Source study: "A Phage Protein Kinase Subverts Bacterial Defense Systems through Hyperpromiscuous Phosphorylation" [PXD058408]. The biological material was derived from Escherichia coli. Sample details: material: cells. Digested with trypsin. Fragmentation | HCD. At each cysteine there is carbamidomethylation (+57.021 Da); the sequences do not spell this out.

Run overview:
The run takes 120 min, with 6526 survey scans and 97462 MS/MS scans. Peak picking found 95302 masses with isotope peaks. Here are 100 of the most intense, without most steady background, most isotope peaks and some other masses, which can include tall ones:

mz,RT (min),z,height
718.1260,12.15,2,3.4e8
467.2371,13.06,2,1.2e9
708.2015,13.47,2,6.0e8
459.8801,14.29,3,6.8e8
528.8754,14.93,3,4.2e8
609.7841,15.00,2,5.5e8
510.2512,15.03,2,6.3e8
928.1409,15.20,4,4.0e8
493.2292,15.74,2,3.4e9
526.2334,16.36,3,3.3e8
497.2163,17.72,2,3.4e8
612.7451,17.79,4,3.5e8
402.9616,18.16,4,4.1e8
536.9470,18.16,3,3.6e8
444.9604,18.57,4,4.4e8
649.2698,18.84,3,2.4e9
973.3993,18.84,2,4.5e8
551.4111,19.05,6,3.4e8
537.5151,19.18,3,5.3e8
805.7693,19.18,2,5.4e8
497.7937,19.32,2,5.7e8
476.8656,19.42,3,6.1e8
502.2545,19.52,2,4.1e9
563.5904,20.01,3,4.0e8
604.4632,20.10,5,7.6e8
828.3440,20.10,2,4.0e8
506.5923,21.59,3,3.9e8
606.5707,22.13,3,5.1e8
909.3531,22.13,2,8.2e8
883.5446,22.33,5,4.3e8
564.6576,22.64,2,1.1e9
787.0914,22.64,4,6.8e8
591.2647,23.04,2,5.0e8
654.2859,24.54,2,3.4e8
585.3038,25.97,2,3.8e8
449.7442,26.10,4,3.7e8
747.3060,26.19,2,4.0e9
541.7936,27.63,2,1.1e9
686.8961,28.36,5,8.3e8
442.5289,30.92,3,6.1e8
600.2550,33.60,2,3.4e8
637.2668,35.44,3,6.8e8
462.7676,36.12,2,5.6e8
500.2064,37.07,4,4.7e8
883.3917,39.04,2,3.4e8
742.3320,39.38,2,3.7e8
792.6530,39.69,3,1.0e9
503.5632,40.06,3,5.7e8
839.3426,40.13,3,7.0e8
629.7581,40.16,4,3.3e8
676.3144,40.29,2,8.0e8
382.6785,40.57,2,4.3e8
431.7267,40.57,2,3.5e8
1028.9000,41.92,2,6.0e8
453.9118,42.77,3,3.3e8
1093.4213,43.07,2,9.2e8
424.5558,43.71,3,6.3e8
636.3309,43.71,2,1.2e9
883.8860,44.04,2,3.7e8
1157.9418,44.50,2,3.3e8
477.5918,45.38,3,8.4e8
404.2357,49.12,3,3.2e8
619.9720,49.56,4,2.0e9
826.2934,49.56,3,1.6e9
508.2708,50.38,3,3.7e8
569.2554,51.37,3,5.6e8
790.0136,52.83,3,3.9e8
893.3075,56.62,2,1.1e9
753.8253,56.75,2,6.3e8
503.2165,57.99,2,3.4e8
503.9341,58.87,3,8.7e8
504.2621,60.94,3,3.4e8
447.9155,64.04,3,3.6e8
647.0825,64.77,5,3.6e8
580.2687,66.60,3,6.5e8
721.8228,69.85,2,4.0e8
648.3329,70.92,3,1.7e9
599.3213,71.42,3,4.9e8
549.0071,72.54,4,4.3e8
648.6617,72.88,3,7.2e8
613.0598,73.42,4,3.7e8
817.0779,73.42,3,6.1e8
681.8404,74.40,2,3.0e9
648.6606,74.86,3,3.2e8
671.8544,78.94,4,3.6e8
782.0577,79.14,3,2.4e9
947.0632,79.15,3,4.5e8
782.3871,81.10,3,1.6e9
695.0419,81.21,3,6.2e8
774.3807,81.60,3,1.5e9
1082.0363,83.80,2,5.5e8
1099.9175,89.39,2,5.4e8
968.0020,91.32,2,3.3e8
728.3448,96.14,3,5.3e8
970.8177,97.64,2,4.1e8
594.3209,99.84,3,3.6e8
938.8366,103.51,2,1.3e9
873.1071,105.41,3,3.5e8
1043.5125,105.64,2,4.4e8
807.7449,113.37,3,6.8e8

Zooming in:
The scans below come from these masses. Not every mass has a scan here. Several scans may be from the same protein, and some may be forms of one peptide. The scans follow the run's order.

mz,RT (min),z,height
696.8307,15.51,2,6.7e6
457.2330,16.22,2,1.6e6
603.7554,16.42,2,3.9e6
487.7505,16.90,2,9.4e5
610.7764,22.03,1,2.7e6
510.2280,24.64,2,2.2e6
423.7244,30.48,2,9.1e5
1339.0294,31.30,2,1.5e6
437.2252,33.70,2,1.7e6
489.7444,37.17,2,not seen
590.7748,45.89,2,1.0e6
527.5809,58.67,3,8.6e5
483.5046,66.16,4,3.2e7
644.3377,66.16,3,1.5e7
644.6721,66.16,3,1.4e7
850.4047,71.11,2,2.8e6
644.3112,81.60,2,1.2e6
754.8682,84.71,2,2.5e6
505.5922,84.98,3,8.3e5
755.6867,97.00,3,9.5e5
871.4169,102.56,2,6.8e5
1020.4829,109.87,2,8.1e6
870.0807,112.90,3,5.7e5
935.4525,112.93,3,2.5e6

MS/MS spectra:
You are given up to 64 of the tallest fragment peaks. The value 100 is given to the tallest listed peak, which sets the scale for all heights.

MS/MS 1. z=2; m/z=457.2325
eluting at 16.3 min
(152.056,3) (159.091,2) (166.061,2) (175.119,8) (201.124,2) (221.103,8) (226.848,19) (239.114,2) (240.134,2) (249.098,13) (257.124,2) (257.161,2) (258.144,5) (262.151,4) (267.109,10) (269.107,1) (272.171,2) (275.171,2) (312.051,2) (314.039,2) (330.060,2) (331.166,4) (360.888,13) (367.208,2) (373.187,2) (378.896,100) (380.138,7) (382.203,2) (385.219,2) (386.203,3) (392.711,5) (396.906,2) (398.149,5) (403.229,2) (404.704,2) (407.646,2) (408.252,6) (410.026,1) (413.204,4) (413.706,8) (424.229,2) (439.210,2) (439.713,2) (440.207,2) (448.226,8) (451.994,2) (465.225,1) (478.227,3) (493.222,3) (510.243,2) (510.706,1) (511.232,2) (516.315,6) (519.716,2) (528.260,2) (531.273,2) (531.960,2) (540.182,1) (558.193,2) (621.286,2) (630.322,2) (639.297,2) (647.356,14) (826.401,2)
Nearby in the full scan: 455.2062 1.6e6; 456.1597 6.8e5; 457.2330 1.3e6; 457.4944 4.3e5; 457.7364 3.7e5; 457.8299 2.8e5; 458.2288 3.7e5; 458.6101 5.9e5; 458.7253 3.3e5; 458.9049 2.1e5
Marked peaks:
y2: 275.171
y3: 403.229
y4: 516.315
y5: 647.356
y6(2+): 392.711
b2: 267.109
b3: 398.149
b4: 511.232
b5: 639.297
y2-H2O: 257.161
y2-NH3: 258.144
y3-H2O: 385.219
y3-NH3: 386.203
y5-NH3: 630.322
b2-H2O: 249.098
b3-H2O: 380.138
b4-H2O: 493.222
b5-H2O: 621.286
a2: 239.114
parent-H2O(2+): 448.226
int(MLQ): 373.187
Sequence: EHMLQQK 0.99

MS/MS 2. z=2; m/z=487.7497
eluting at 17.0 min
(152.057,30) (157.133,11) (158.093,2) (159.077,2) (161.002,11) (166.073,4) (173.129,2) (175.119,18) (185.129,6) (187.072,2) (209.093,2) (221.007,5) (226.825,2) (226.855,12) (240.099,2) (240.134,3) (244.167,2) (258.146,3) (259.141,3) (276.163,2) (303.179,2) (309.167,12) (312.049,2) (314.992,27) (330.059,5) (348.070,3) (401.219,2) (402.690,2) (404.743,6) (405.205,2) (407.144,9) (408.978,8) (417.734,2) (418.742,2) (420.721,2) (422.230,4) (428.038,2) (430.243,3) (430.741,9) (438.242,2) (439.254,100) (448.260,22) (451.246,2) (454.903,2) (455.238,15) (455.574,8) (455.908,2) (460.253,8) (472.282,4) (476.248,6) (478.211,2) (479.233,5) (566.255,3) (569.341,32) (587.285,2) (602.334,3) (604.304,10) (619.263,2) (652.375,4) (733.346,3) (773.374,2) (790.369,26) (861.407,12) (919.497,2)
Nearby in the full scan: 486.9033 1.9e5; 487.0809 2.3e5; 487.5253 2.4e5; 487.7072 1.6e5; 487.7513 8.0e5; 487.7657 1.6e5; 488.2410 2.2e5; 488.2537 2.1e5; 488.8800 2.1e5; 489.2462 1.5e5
Marked peaks:
y1: 175.119
y3: 405.205
y4: 476.248
y5: 604.304
y6: 733.346
y7: 790.369
y8: 861.407
b2: 185.129
y1-NH3: 158.093
y5-NH3: 587.285
a2: 157.133
parent-NH3(2+): 479.233
Sequence: LAGEQATER 0.99

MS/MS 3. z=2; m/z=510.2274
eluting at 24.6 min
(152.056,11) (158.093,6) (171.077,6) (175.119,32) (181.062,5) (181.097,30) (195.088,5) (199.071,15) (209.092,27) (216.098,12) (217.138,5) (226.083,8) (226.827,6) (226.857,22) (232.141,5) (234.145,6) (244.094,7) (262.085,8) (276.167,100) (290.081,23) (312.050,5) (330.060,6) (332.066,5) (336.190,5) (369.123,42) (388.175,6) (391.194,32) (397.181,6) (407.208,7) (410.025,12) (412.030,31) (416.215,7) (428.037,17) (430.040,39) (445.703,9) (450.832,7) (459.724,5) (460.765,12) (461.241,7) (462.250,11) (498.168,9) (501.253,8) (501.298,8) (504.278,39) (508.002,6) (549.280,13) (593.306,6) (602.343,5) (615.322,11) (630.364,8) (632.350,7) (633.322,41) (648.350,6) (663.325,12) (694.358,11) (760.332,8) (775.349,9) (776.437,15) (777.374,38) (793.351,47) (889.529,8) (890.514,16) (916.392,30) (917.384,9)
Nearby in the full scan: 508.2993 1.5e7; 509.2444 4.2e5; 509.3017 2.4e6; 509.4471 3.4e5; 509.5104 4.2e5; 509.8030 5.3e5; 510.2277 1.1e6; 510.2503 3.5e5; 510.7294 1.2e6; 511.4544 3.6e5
Marked peaks:
y1: 175.119
y2: 276.167
y3: 391.194
y4: 504.278
y5: 633.322
y6: 793.351
y6(2+): 397.181
y7(2+): 445.703
y1-NH3: 158.093
y6-H2O(2+): 388.175
b2-H2O: 209.092
b3-H2O: 369.123
b4-H2O: 498.168
int(CE-CO): 262.085
int(CE): 290.081
Sequence: EPCELDTR 0.99

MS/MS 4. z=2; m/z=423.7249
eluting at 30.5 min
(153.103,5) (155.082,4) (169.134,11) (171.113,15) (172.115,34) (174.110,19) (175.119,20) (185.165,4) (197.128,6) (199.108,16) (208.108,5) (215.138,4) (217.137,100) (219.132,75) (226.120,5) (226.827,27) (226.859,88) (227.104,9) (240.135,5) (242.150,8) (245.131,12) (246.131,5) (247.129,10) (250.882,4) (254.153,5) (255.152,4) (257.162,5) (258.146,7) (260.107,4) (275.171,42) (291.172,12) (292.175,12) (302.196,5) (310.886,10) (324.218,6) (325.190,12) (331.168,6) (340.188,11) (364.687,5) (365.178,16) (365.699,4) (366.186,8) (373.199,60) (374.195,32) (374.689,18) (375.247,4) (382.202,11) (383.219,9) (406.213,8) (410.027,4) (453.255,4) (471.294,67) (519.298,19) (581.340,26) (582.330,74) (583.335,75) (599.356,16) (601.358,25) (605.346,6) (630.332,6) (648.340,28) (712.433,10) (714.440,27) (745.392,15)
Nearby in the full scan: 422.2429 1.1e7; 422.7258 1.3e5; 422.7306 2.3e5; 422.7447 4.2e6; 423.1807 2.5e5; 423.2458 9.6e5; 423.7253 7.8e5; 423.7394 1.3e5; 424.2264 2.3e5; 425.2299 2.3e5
Marked peaks:
y2: 275.171
y3: 406.213
y4: 519.298
y5: 648.340
y6: 745.392
y6(2+): 373.199
b2: 199.108
y2-H2O: 257.162
y2-NH3: 258.146
y5-H2O: 630.332
y6-NH3(2+): 364.687
a2: 171.113
Sequence: TPELMQK 0.99

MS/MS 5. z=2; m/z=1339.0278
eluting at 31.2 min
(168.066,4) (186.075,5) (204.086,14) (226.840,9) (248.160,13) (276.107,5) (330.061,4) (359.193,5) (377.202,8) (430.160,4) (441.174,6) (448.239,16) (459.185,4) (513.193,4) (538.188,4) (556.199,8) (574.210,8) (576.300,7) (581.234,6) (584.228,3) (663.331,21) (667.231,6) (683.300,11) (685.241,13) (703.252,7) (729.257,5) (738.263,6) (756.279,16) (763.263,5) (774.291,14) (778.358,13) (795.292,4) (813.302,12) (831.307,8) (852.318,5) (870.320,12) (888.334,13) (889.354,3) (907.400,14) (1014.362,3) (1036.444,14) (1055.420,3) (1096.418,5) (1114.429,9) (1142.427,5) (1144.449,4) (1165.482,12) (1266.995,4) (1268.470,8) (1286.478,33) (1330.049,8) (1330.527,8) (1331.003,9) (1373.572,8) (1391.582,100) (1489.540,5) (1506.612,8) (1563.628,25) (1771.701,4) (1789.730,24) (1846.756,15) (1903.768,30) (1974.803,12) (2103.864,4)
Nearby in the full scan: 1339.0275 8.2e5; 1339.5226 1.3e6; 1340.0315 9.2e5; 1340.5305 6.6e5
Marked peaks: none made
Sequence: unidentified

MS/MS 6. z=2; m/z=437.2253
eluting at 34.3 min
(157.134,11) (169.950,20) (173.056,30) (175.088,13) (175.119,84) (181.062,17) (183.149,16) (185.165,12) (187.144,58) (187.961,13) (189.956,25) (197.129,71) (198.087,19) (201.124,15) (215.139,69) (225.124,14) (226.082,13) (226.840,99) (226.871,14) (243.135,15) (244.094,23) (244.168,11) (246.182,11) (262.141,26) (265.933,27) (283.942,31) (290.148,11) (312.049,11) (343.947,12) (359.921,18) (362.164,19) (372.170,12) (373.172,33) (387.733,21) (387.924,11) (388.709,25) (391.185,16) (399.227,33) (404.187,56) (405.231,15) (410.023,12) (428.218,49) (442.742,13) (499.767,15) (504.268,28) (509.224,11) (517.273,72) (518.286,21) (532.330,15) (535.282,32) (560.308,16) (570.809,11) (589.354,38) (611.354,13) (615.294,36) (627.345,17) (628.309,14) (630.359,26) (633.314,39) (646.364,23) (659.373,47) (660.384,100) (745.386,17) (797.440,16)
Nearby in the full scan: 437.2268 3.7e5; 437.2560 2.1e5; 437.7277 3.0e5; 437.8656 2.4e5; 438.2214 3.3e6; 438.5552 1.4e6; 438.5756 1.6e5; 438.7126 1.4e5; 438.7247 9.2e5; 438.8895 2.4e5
Marked peaks:
y1: 175.119
y2: 290.148
y3: 404.187
y4: 517.273
y5: 630.359
y6: 745.386
b2: 244.094
b2-H2O: 226.082
parent-H2O(2+): 428.218
Sequence: QDLLNDR 0.99

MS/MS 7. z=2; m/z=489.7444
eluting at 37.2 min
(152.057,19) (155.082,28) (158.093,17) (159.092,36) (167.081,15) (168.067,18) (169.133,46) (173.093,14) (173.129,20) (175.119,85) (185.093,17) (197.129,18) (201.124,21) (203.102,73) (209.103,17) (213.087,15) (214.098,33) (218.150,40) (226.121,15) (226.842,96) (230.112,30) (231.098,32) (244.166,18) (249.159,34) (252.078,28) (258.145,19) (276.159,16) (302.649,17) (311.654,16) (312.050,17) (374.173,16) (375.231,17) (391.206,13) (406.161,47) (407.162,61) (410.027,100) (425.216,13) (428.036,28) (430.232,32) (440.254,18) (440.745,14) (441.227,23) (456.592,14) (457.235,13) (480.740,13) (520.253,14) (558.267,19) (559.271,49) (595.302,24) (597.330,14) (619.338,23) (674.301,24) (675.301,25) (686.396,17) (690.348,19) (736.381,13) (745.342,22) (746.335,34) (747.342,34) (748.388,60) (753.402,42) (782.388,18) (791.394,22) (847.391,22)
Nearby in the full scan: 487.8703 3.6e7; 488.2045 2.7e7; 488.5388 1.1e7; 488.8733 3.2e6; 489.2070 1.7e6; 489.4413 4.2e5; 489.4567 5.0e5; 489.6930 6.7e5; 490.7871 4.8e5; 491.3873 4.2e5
Marked peaks:
y2: 276.159
y3: 375.231
y5: 619.338
y6: 748.388
b2: 231.098
y2-H2O: 258.145
b2-H2O: 213.087
a2: 203.102
parent-H2O(2+): 480.740
Sequence: TEEMLVEK 0.98

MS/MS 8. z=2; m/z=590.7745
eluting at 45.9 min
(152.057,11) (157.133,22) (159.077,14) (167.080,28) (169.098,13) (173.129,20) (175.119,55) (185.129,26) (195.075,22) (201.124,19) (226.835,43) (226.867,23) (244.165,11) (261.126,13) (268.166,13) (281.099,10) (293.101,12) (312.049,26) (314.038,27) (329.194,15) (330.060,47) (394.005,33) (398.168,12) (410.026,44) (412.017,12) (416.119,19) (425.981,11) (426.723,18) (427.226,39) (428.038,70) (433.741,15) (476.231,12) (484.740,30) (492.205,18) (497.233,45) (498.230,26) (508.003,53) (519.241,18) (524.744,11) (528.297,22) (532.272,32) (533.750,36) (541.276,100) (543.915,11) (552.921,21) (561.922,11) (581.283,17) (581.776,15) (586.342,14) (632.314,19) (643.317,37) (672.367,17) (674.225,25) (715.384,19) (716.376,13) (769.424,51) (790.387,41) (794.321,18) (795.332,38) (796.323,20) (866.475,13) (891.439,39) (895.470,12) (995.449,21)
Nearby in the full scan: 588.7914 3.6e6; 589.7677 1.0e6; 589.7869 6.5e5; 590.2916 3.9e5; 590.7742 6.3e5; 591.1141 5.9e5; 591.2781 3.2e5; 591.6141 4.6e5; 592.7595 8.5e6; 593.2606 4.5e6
Marked peaks:
y1: 175.119
y3: 329.194
y6: 643.317
y7: 790.387
y8: 891.439
b2: 159.077
parent-H2O(2+): 581.776
Sequence: TGMTFDAQPGR 0.90

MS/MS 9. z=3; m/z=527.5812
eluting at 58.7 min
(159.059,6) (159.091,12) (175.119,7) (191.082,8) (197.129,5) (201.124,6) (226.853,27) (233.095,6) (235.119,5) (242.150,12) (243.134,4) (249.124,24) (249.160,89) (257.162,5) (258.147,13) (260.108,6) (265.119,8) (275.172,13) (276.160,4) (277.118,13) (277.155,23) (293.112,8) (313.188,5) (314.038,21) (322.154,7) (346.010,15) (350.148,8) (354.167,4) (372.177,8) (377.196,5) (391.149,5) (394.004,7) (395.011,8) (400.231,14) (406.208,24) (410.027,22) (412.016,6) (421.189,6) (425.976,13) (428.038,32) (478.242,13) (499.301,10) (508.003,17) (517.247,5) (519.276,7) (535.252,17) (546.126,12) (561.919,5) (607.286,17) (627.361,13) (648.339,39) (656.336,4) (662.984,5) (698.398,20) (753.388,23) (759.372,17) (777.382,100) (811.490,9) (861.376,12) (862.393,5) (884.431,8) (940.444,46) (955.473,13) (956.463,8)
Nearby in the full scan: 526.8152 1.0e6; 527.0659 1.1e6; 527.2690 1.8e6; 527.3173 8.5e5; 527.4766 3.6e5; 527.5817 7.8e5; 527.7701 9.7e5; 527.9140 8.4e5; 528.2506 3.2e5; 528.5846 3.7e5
Marked peaks:
y2: 276.160
y4: 519.276
y5: 656.336
y6: 753.388
y6(2+): 377.196
y7: 884.431
y8: 955.473
y8(2+): 478.242
b2: 277.118
y2-H2O: 258.147
a2: 249.124
imm(W): 159.091
Sequence: FEYWAMPHKDEK 0.90
Probable co-eluting peptide: LYELEMQK (2+), giving y2 275.172, b2 277.155, y4 535.252, y5 648.339, y6 777.382, y7 940.444

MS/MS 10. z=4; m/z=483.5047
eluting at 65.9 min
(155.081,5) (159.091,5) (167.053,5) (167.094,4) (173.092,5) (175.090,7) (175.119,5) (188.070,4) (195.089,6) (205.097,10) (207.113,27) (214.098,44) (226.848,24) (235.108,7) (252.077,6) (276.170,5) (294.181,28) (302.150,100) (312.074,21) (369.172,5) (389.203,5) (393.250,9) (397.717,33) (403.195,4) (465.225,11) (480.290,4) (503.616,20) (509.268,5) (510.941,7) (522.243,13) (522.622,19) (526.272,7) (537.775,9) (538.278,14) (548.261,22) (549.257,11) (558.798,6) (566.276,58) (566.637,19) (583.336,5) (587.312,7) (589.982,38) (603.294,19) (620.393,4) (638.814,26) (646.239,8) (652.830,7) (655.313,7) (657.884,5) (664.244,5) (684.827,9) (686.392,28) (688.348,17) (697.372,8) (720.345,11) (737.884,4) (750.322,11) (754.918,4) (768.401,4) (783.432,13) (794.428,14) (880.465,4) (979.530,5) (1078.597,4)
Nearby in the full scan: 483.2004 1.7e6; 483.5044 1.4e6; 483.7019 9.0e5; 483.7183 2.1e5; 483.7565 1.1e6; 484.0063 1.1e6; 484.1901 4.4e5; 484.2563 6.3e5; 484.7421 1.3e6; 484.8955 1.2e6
Marked peaks:
y2: 294.181
y3: 393.250
y13(2+): 657.884
y14(2+): 686.392
y15(2+): 754.918
y15(3+): 503.616
y16(2+): 783.432
y16(3+): 522.622
y18(3+): 589.982
b2: 235.108
b14(2+): 684.827
b15(2+): 720.345
y2-H2O: 276.170
a2: 207.113
Sequence: YAMGHGGLRPEAAGAVVFK 0.99

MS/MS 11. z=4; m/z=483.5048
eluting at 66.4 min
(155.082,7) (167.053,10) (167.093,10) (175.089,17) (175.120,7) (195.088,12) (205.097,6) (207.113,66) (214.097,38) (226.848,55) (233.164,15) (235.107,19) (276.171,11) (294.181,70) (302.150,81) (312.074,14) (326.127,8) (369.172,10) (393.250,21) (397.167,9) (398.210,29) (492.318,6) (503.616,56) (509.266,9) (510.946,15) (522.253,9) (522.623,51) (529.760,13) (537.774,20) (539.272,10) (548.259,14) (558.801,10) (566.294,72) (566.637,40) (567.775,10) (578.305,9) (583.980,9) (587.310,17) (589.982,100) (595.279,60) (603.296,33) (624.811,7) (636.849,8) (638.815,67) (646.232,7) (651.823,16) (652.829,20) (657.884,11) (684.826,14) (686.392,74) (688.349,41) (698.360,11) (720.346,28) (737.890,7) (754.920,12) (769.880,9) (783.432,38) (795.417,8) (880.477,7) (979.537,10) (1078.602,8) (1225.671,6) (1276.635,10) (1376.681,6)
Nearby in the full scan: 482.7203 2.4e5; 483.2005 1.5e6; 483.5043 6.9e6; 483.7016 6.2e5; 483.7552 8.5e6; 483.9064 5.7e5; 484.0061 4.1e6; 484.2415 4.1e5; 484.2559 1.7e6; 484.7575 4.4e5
The same precursor as scan 10. Shared peaks include that scan's y3, y13(2+), y14(2+), y15(2+), y15(3+), y16(2+), y16(3+) and y18(3+).
Marked peaks:
y2: 294.181
y3: 393.250
y4: 492.318
y13(2+): 657.884
y14(2+): 686.392
y15(2+): 754.920
y15(3+): 503.616
y16(2+): 783.432
y16(3+): 522.623
y18(3+): 589.982
b2: 235.107
b14(2+): 684.826
b15(2+): 720.346
b16(2+): 769.880
y2-H2O: 276.171
a2: 207.113
int(GH-CO): 167.093
int(GH): 195.088
int(MGH): 326.127
int(AMGH): 397.167
Sequence: YAMGHGGLRPEAAGAVVFK 0.99

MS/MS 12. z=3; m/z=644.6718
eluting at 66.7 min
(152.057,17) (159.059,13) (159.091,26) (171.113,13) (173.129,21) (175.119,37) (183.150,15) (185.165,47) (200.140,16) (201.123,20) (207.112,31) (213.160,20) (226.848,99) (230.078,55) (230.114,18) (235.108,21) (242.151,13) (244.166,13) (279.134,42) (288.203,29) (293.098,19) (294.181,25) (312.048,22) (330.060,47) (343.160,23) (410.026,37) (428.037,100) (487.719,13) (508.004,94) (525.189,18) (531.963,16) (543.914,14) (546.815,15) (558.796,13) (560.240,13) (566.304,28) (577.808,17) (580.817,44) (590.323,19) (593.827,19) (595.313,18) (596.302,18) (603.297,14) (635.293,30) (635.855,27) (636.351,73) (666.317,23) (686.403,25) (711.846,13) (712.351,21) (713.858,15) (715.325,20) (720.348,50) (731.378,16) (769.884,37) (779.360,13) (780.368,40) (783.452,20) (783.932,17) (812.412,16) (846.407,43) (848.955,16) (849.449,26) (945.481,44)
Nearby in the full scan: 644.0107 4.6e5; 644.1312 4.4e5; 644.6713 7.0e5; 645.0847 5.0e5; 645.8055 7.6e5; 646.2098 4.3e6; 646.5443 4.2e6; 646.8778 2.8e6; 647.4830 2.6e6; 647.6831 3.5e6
Marked peaks:
y2: 294.181
y14(2+): 686.403
y17(2+): 848.955
y17(3+): 566.304
b2: 235.108
b15(2+): 720.348
b16(2+): 769.884
b15-NH3(2+): 711.846
a2: 207.112
b15-NH3(2+) isotope: 712.351
y17(2+) isotope: 849.449
Sequence: YAMGHGGLRPEAAGAVVFK via the M+1 peak 0.45; alternatively other 0.55

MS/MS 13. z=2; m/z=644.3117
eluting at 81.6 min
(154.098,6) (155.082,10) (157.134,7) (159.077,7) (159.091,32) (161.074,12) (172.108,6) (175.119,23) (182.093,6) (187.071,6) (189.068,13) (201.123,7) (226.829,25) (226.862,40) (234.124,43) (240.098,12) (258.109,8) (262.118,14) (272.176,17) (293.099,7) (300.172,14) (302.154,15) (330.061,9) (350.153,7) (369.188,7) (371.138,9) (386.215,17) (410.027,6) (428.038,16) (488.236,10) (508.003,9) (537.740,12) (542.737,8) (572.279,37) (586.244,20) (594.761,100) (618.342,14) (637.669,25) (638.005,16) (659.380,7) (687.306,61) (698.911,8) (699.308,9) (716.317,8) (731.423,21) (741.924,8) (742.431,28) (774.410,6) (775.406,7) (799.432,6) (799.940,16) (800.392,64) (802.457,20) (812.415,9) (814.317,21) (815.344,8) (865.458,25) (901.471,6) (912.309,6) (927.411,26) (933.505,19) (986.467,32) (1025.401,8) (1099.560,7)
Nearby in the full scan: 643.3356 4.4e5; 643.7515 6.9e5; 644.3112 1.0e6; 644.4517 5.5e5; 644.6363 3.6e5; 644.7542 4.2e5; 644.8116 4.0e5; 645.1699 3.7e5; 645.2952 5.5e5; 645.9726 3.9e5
Marked peaks:
y1: 175.119
y3: 386.215
y5: 572.279
y6: 687.306
y7: 800.392
y8: 986.467
y9: 1099.560
b2: 189.068
b3: 302.154
b4: 488.236
y3-NH3: 369.188
a2: 161.074
imm(W): 159.091
Sequence: GMLWIDGEPNR 0.99

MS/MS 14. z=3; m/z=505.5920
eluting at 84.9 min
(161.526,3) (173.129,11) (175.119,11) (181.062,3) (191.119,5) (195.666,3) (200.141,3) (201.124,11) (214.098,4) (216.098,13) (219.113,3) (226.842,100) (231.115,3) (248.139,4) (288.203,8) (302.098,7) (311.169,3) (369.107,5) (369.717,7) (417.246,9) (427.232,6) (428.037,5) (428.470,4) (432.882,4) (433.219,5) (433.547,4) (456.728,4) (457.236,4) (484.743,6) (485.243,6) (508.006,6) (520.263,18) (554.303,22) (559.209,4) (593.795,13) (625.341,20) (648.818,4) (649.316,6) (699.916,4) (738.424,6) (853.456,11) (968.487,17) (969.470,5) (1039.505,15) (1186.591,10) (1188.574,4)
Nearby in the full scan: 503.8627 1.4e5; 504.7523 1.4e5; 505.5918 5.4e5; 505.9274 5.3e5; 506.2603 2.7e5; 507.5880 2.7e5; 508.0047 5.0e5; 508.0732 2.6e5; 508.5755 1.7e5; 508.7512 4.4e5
Marked peaks:
y1: 175.119
y2: 288.203
y3: 417.246
y4: 554.303
y5: 625.341
y6: 738.424
y6(2+): 369.717
y7: 853.456
y7(2+): 427.232
y8: 968.487
y8(2+): 484.743
y9: 1039.505
y9(2+): 520.263
y10: 1186.591
y10(2+): 593.795
b2: 201.124
y11-H2O(2+): 648.818
y11-NH3(2+): 649.316
b3-H2O: 311.169
a2: 173.129
int(FA-CO): 191.119
int(SQ): 216.098
int(FA): 219.113
int(ADD): 302.098
y8(2+) isotope: 485.243
Sequence: LSQFADDLAHELR 0.99

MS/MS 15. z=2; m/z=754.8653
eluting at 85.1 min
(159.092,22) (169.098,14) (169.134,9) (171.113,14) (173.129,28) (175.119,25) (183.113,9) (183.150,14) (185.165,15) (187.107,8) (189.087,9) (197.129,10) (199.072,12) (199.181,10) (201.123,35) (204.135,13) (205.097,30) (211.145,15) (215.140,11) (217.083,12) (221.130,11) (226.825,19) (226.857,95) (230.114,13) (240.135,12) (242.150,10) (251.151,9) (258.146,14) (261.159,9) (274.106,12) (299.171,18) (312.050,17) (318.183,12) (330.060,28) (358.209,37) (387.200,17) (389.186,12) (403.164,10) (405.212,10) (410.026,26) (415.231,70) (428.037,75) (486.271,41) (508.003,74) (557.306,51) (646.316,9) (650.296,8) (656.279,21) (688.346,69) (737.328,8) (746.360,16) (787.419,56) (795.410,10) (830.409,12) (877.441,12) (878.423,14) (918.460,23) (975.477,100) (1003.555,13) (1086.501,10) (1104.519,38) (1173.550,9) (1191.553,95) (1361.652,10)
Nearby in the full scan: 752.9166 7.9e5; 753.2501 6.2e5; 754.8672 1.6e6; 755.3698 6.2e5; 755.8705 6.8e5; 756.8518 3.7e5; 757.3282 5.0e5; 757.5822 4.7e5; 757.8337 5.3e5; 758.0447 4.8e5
Marked peaks:
y2: 204.135
y3: 261.159
y4: 358.209
y5: 415.231
y6: 486.271
y7: 557.306
y8: 688.346
y9: 787.419
y10: 918.460
y11: 975.477
y12: 1104.519
y13: 1191.553
y15: 1361.652
b2: 205.097
b3: 318.183
b4: 405.212
y2-NH3: 187.107
y12-H2O: 1086.501
y13-H2O: 1173.550
b4-H2O: 387.200
parent-NH3(2+): 746.360
int(GI): 171.113
int(IS-CO): 173.129
int(IS-H2O): 183.113
int(SE-CO): 189.087
int(SE-H2O): 199.072
int(IS): 201.123
int(SE): 217.083
int(GIS-H2O): 240.135
int(GIS): 258.146
int(SEG): 274.106
Sequence: FGISEGMVMAAGPGGK 0.99

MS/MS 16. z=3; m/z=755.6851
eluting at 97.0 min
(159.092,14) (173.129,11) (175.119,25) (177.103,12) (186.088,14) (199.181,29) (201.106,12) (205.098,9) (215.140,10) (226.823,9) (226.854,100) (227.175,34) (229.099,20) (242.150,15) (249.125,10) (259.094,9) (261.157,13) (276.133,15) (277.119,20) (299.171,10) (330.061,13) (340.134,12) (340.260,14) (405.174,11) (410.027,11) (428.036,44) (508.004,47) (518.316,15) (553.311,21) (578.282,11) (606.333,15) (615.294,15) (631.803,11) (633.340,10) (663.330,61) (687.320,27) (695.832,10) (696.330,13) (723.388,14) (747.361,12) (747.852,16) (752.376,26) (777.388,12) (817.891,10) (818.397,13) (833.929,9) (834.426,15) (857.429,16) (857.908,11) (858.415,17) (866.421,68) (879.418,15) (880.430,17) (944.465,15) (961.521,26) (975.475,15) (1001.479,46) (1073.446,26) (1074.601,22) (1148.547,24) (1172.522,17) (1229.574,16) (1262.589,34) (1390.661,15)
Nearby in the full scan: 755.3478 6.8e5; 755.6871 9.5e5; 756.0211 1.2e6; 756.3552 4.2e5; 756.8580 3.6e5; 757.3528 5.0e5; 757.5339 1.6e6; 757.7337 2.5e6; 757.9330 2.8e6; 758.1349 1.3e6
Marked peaks:
y1: 175.119
y4: 518.316
y5: 633.340
y7: 857.429
y8: 944.465
y9: 1001.479
y10: 1148.547
y11: 1262.589
y11(2+): 631.803
y12: 1390.661
y12(2+): 695.832
y13(2+): 752.376
y14(2+): 817.891
y15(2+): 866.421
b3: 276.133
b4: 405.174
y12-NH3(2+): 687.320
y15-NH3(2+): 857.908
y12(2+) isotope: 696.330
y14(2+) isotope: 818.397
y15-NH3(2+) isotope: 858.415
Sequence: AGFEEPMLQNFGSSHDIMVR 0.99

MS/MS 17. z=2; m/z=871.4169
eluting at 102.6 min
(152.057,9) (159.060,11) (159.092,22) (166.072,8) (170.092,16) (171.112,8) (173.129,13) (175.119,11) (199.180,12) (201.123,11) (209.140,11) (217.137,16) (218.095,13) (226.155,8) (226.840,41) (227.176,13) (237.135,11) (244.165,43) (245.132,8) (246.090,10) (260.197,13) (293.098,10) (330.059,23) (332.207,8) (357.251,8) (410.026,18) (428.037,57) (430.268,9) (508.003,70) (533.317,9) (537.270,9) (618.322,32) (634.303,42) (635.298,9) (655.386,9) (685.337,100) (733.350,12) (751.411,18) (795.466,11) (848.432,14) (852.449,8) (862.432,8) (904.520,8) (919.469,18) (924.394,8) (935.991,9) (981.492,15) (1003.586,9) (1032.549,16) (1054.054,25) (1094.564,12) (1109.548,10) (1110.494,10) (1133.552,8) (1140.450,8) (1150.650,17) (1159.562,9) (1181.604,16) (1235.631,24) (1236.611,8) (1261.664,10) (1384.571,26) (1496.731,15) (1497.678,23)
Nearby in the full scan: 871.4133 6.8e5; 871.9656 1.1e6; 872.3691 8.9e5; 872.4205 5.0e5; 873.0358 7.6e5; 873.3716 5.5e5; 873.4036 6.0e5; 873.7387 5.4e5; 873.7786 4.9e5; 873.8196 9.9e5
Marked peaks:
y4: 537.270
y6: 751.411
y7: 852.449
y8: 981.492
y9: 1094.564
y10: 1181.604
y13: 1496.731
b2: 246.090
a2: 218.095
Sequence: NMSDLSLETTLFNEK 0.90

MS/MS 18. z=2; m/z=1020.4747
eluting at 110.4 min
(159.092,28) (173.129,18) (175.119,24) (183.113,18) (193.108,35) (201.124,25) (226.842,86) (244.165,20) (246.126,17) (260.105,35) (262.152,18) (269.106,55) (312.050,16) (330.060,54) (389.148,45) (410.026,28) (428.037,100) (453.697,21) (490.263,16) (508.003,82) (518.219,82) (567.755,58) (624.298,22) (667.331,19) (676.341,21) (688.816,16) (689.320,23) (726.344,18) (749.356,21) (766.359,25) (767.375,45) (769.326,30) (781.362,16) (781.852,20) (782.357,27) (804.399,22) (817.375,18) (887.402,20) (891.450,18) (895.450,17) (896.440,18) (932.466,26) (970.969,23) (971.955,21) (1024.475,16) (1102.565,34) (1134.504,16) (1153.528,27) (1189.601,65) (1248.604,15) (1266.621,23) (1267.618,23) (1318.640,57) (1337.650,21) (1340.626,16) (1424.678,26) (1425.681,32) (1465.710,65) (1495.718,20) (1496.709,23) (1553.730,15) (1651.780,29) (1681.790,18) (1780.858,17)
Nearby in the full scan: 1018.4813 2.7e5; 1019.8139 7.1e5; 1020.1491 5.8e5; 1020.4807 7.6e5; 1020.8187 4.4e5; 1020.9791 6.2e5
Marked peaks:
y1: 175.119
y2: 262.152
y4: 490.263
y5: 676.341
y6: 804.399
y7: 932.466
y9: 1102.565
y10: 1189.601
y11: 1318.640
y12: 1465.710
y13: 1651.780
b2: 260.105
b3: 389.148
imm(W): 159.092
Sequence: MQEWFESGLQQWDISR 0.99

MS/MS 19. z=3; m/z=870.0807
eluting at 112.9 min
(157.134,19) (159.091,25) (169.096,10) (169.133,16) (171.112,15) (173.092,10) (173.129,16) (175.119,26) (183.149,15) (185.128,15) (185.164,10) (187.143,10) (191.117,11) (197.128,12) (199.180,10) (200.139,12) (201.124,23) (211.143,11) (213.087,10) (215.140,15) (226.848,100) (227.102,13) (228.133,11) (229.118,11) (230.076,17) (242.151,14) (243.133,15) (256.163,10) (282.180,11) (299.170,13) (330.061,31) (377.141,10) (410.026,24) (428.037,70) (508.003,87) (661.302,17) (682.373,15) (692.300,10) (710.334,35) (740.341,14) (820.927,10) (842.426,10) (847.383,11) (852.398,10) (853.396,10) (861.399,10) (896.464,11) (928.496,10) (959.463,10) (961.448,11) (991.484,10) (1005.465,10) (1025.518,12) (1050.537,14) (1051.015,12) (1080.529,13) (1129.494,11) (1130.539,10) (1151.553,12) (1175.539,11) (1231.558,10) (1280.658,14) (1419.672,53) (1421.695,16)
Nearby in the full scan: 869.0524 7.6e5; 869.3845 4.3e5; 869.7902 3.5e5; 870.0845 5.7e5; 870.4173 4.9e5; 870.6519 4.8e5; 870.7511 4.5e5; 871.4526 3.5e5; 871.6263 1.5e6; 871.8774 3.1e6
Marked peaks:
y1: 175.119
y5: 661.302
y7: 847.383
y10: 1175.539
y12: 1419.672
y12(2+): 710.334
b2: 230.076
b3: 377.141
b6: 692.300
b9: 1005.465
Sequence: NDFSDIELAAIPFNTLADHYGER 0.85; alternatively other 0.15

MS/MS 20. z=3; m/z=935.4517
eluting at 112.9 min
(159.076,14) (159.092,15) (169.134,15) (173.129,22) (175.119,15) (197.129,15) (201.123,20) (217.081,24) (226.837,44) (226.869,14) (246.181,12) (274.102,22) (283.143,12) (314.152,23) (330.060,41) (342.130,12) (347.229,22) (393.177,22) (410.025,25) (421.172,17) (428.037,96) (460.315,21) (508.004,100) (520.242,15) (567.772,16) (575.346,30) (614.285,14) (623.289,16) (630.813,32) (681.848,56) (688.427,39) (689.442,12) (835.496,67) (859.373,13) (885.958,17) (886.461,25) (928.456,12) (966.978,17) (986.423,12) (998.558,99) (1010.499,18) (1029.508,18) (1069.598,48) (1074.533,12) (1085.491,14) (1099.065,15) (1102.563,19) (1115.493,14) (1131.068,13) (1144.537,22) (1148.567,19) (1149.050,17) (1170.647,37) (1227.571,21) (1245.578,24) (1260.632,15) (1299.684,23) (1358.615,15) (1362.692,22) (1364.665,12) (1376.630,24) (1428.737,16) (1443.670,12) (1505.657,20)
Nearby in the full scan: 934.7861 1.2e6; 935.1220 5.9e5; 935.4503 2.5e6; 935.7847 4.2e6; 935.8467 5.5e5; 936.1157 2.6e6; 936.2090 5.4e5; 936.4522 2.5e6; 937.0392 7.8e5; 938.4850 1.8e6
Marked peaks:
y2: 246.181
y3: 347.229
y4: 460.315
y5: 575.346
y6: 688.427
y7: 835.496
y8: 998.558
y9: 1069.598
y10: 1170.647
y11: 1299.684
y12: 1428.737
b2: 217.081
b3: 274.102
b4: 421.172
b5: 520.242
b9: 928.456
b10: 1029.508
b11: 1144.537
b12: 1245.578
b12(2+): 623.289
b13: 1376.630
b14: 1505.657
b20(2+): 1115.493
b12-H2O: 1227.571
b12-H2O(2+): 614.285
b13-H2O: 1358.615
b16-H2O(2+): 859.373
a4: 393.177
int(GT): 159.076
int(TV-CO): 173.129
int(TV): 201.123
Sequence: TDGFVITHGTDTMEETAYFLDLTVK 0.99

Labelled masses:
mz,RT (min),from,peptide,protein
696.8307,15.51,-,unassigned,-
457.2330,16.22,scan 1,EHMLQQK,secF
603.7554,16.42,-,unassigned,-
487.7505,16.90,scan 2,LAGEQATER,frdA
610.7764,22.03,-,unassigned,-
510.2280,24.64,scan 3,EPCELDTR,-
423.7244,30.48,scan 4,TPELMQK,frdA
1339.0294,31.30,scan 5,unassigned,-
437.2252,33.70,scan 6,QDLLNDR,yciK
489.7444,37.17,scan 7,TEEMLVEK,-
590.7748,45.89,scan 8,TGMTFDAQPGR,yciK
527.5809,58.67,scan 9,FEYWAMPHKDEK,hchA
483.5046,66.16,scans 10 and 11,YAMGHGGLRPEAAGAVVFK,-
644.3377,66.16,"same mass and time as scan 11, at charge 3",YAMGHGGLRPEAAGAVVFK,-
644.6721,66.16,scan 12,YAMGHGGLRPEAAGAVVFK via the M+1 peak (only a guess),-
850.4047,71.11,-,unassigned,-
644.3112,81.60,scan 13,GMLWIDGEPNR,yjiA
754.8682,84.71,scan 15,FGISEGMVMAAGPGGK,metG
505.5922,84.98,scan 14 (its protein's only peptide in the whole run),LSQFADDLAHELR,hprS (rests on one peptide)
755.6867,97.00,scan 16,AGFEEPMLQNFGSSHDIMVR,secF
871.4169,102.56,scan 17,NMSDLSLETTLFNEK,lldD
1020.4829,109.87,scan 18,MQEWFESGLQQWDISR,metG
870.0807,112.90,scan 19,NDFSDIELAAIPFNTLADHYGER,-
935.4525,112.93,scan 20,TDGFVITHGTDTMEETAYFLDLTVK,ansB

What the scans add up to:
- Scans 1 and 16: 2 peptides of Protein translocase subunit SecF (secF, P0AG95). These scans cover residues 78-97 and 304-310 of its 323 residues.
- Scans 2 and 4: 2 peptides of Fumarate reductase flavoprotein subunit (frdA, P00363). These scans cover residues 406-414 and 469-475 of its 602 residues.
- Scans 6 and 8: 2 peptides of Uncharacterized oxidoreductase YciK (yciK, P31808). These scans cover residues 7-13 and 236-246 of its 252 residues.
- Scans 15 and 18: 2 peptides of Methionine--tRNA ligase (metG, Q8X7E7). These scans cover residues 219-234 and 644-659 of its 677 residues.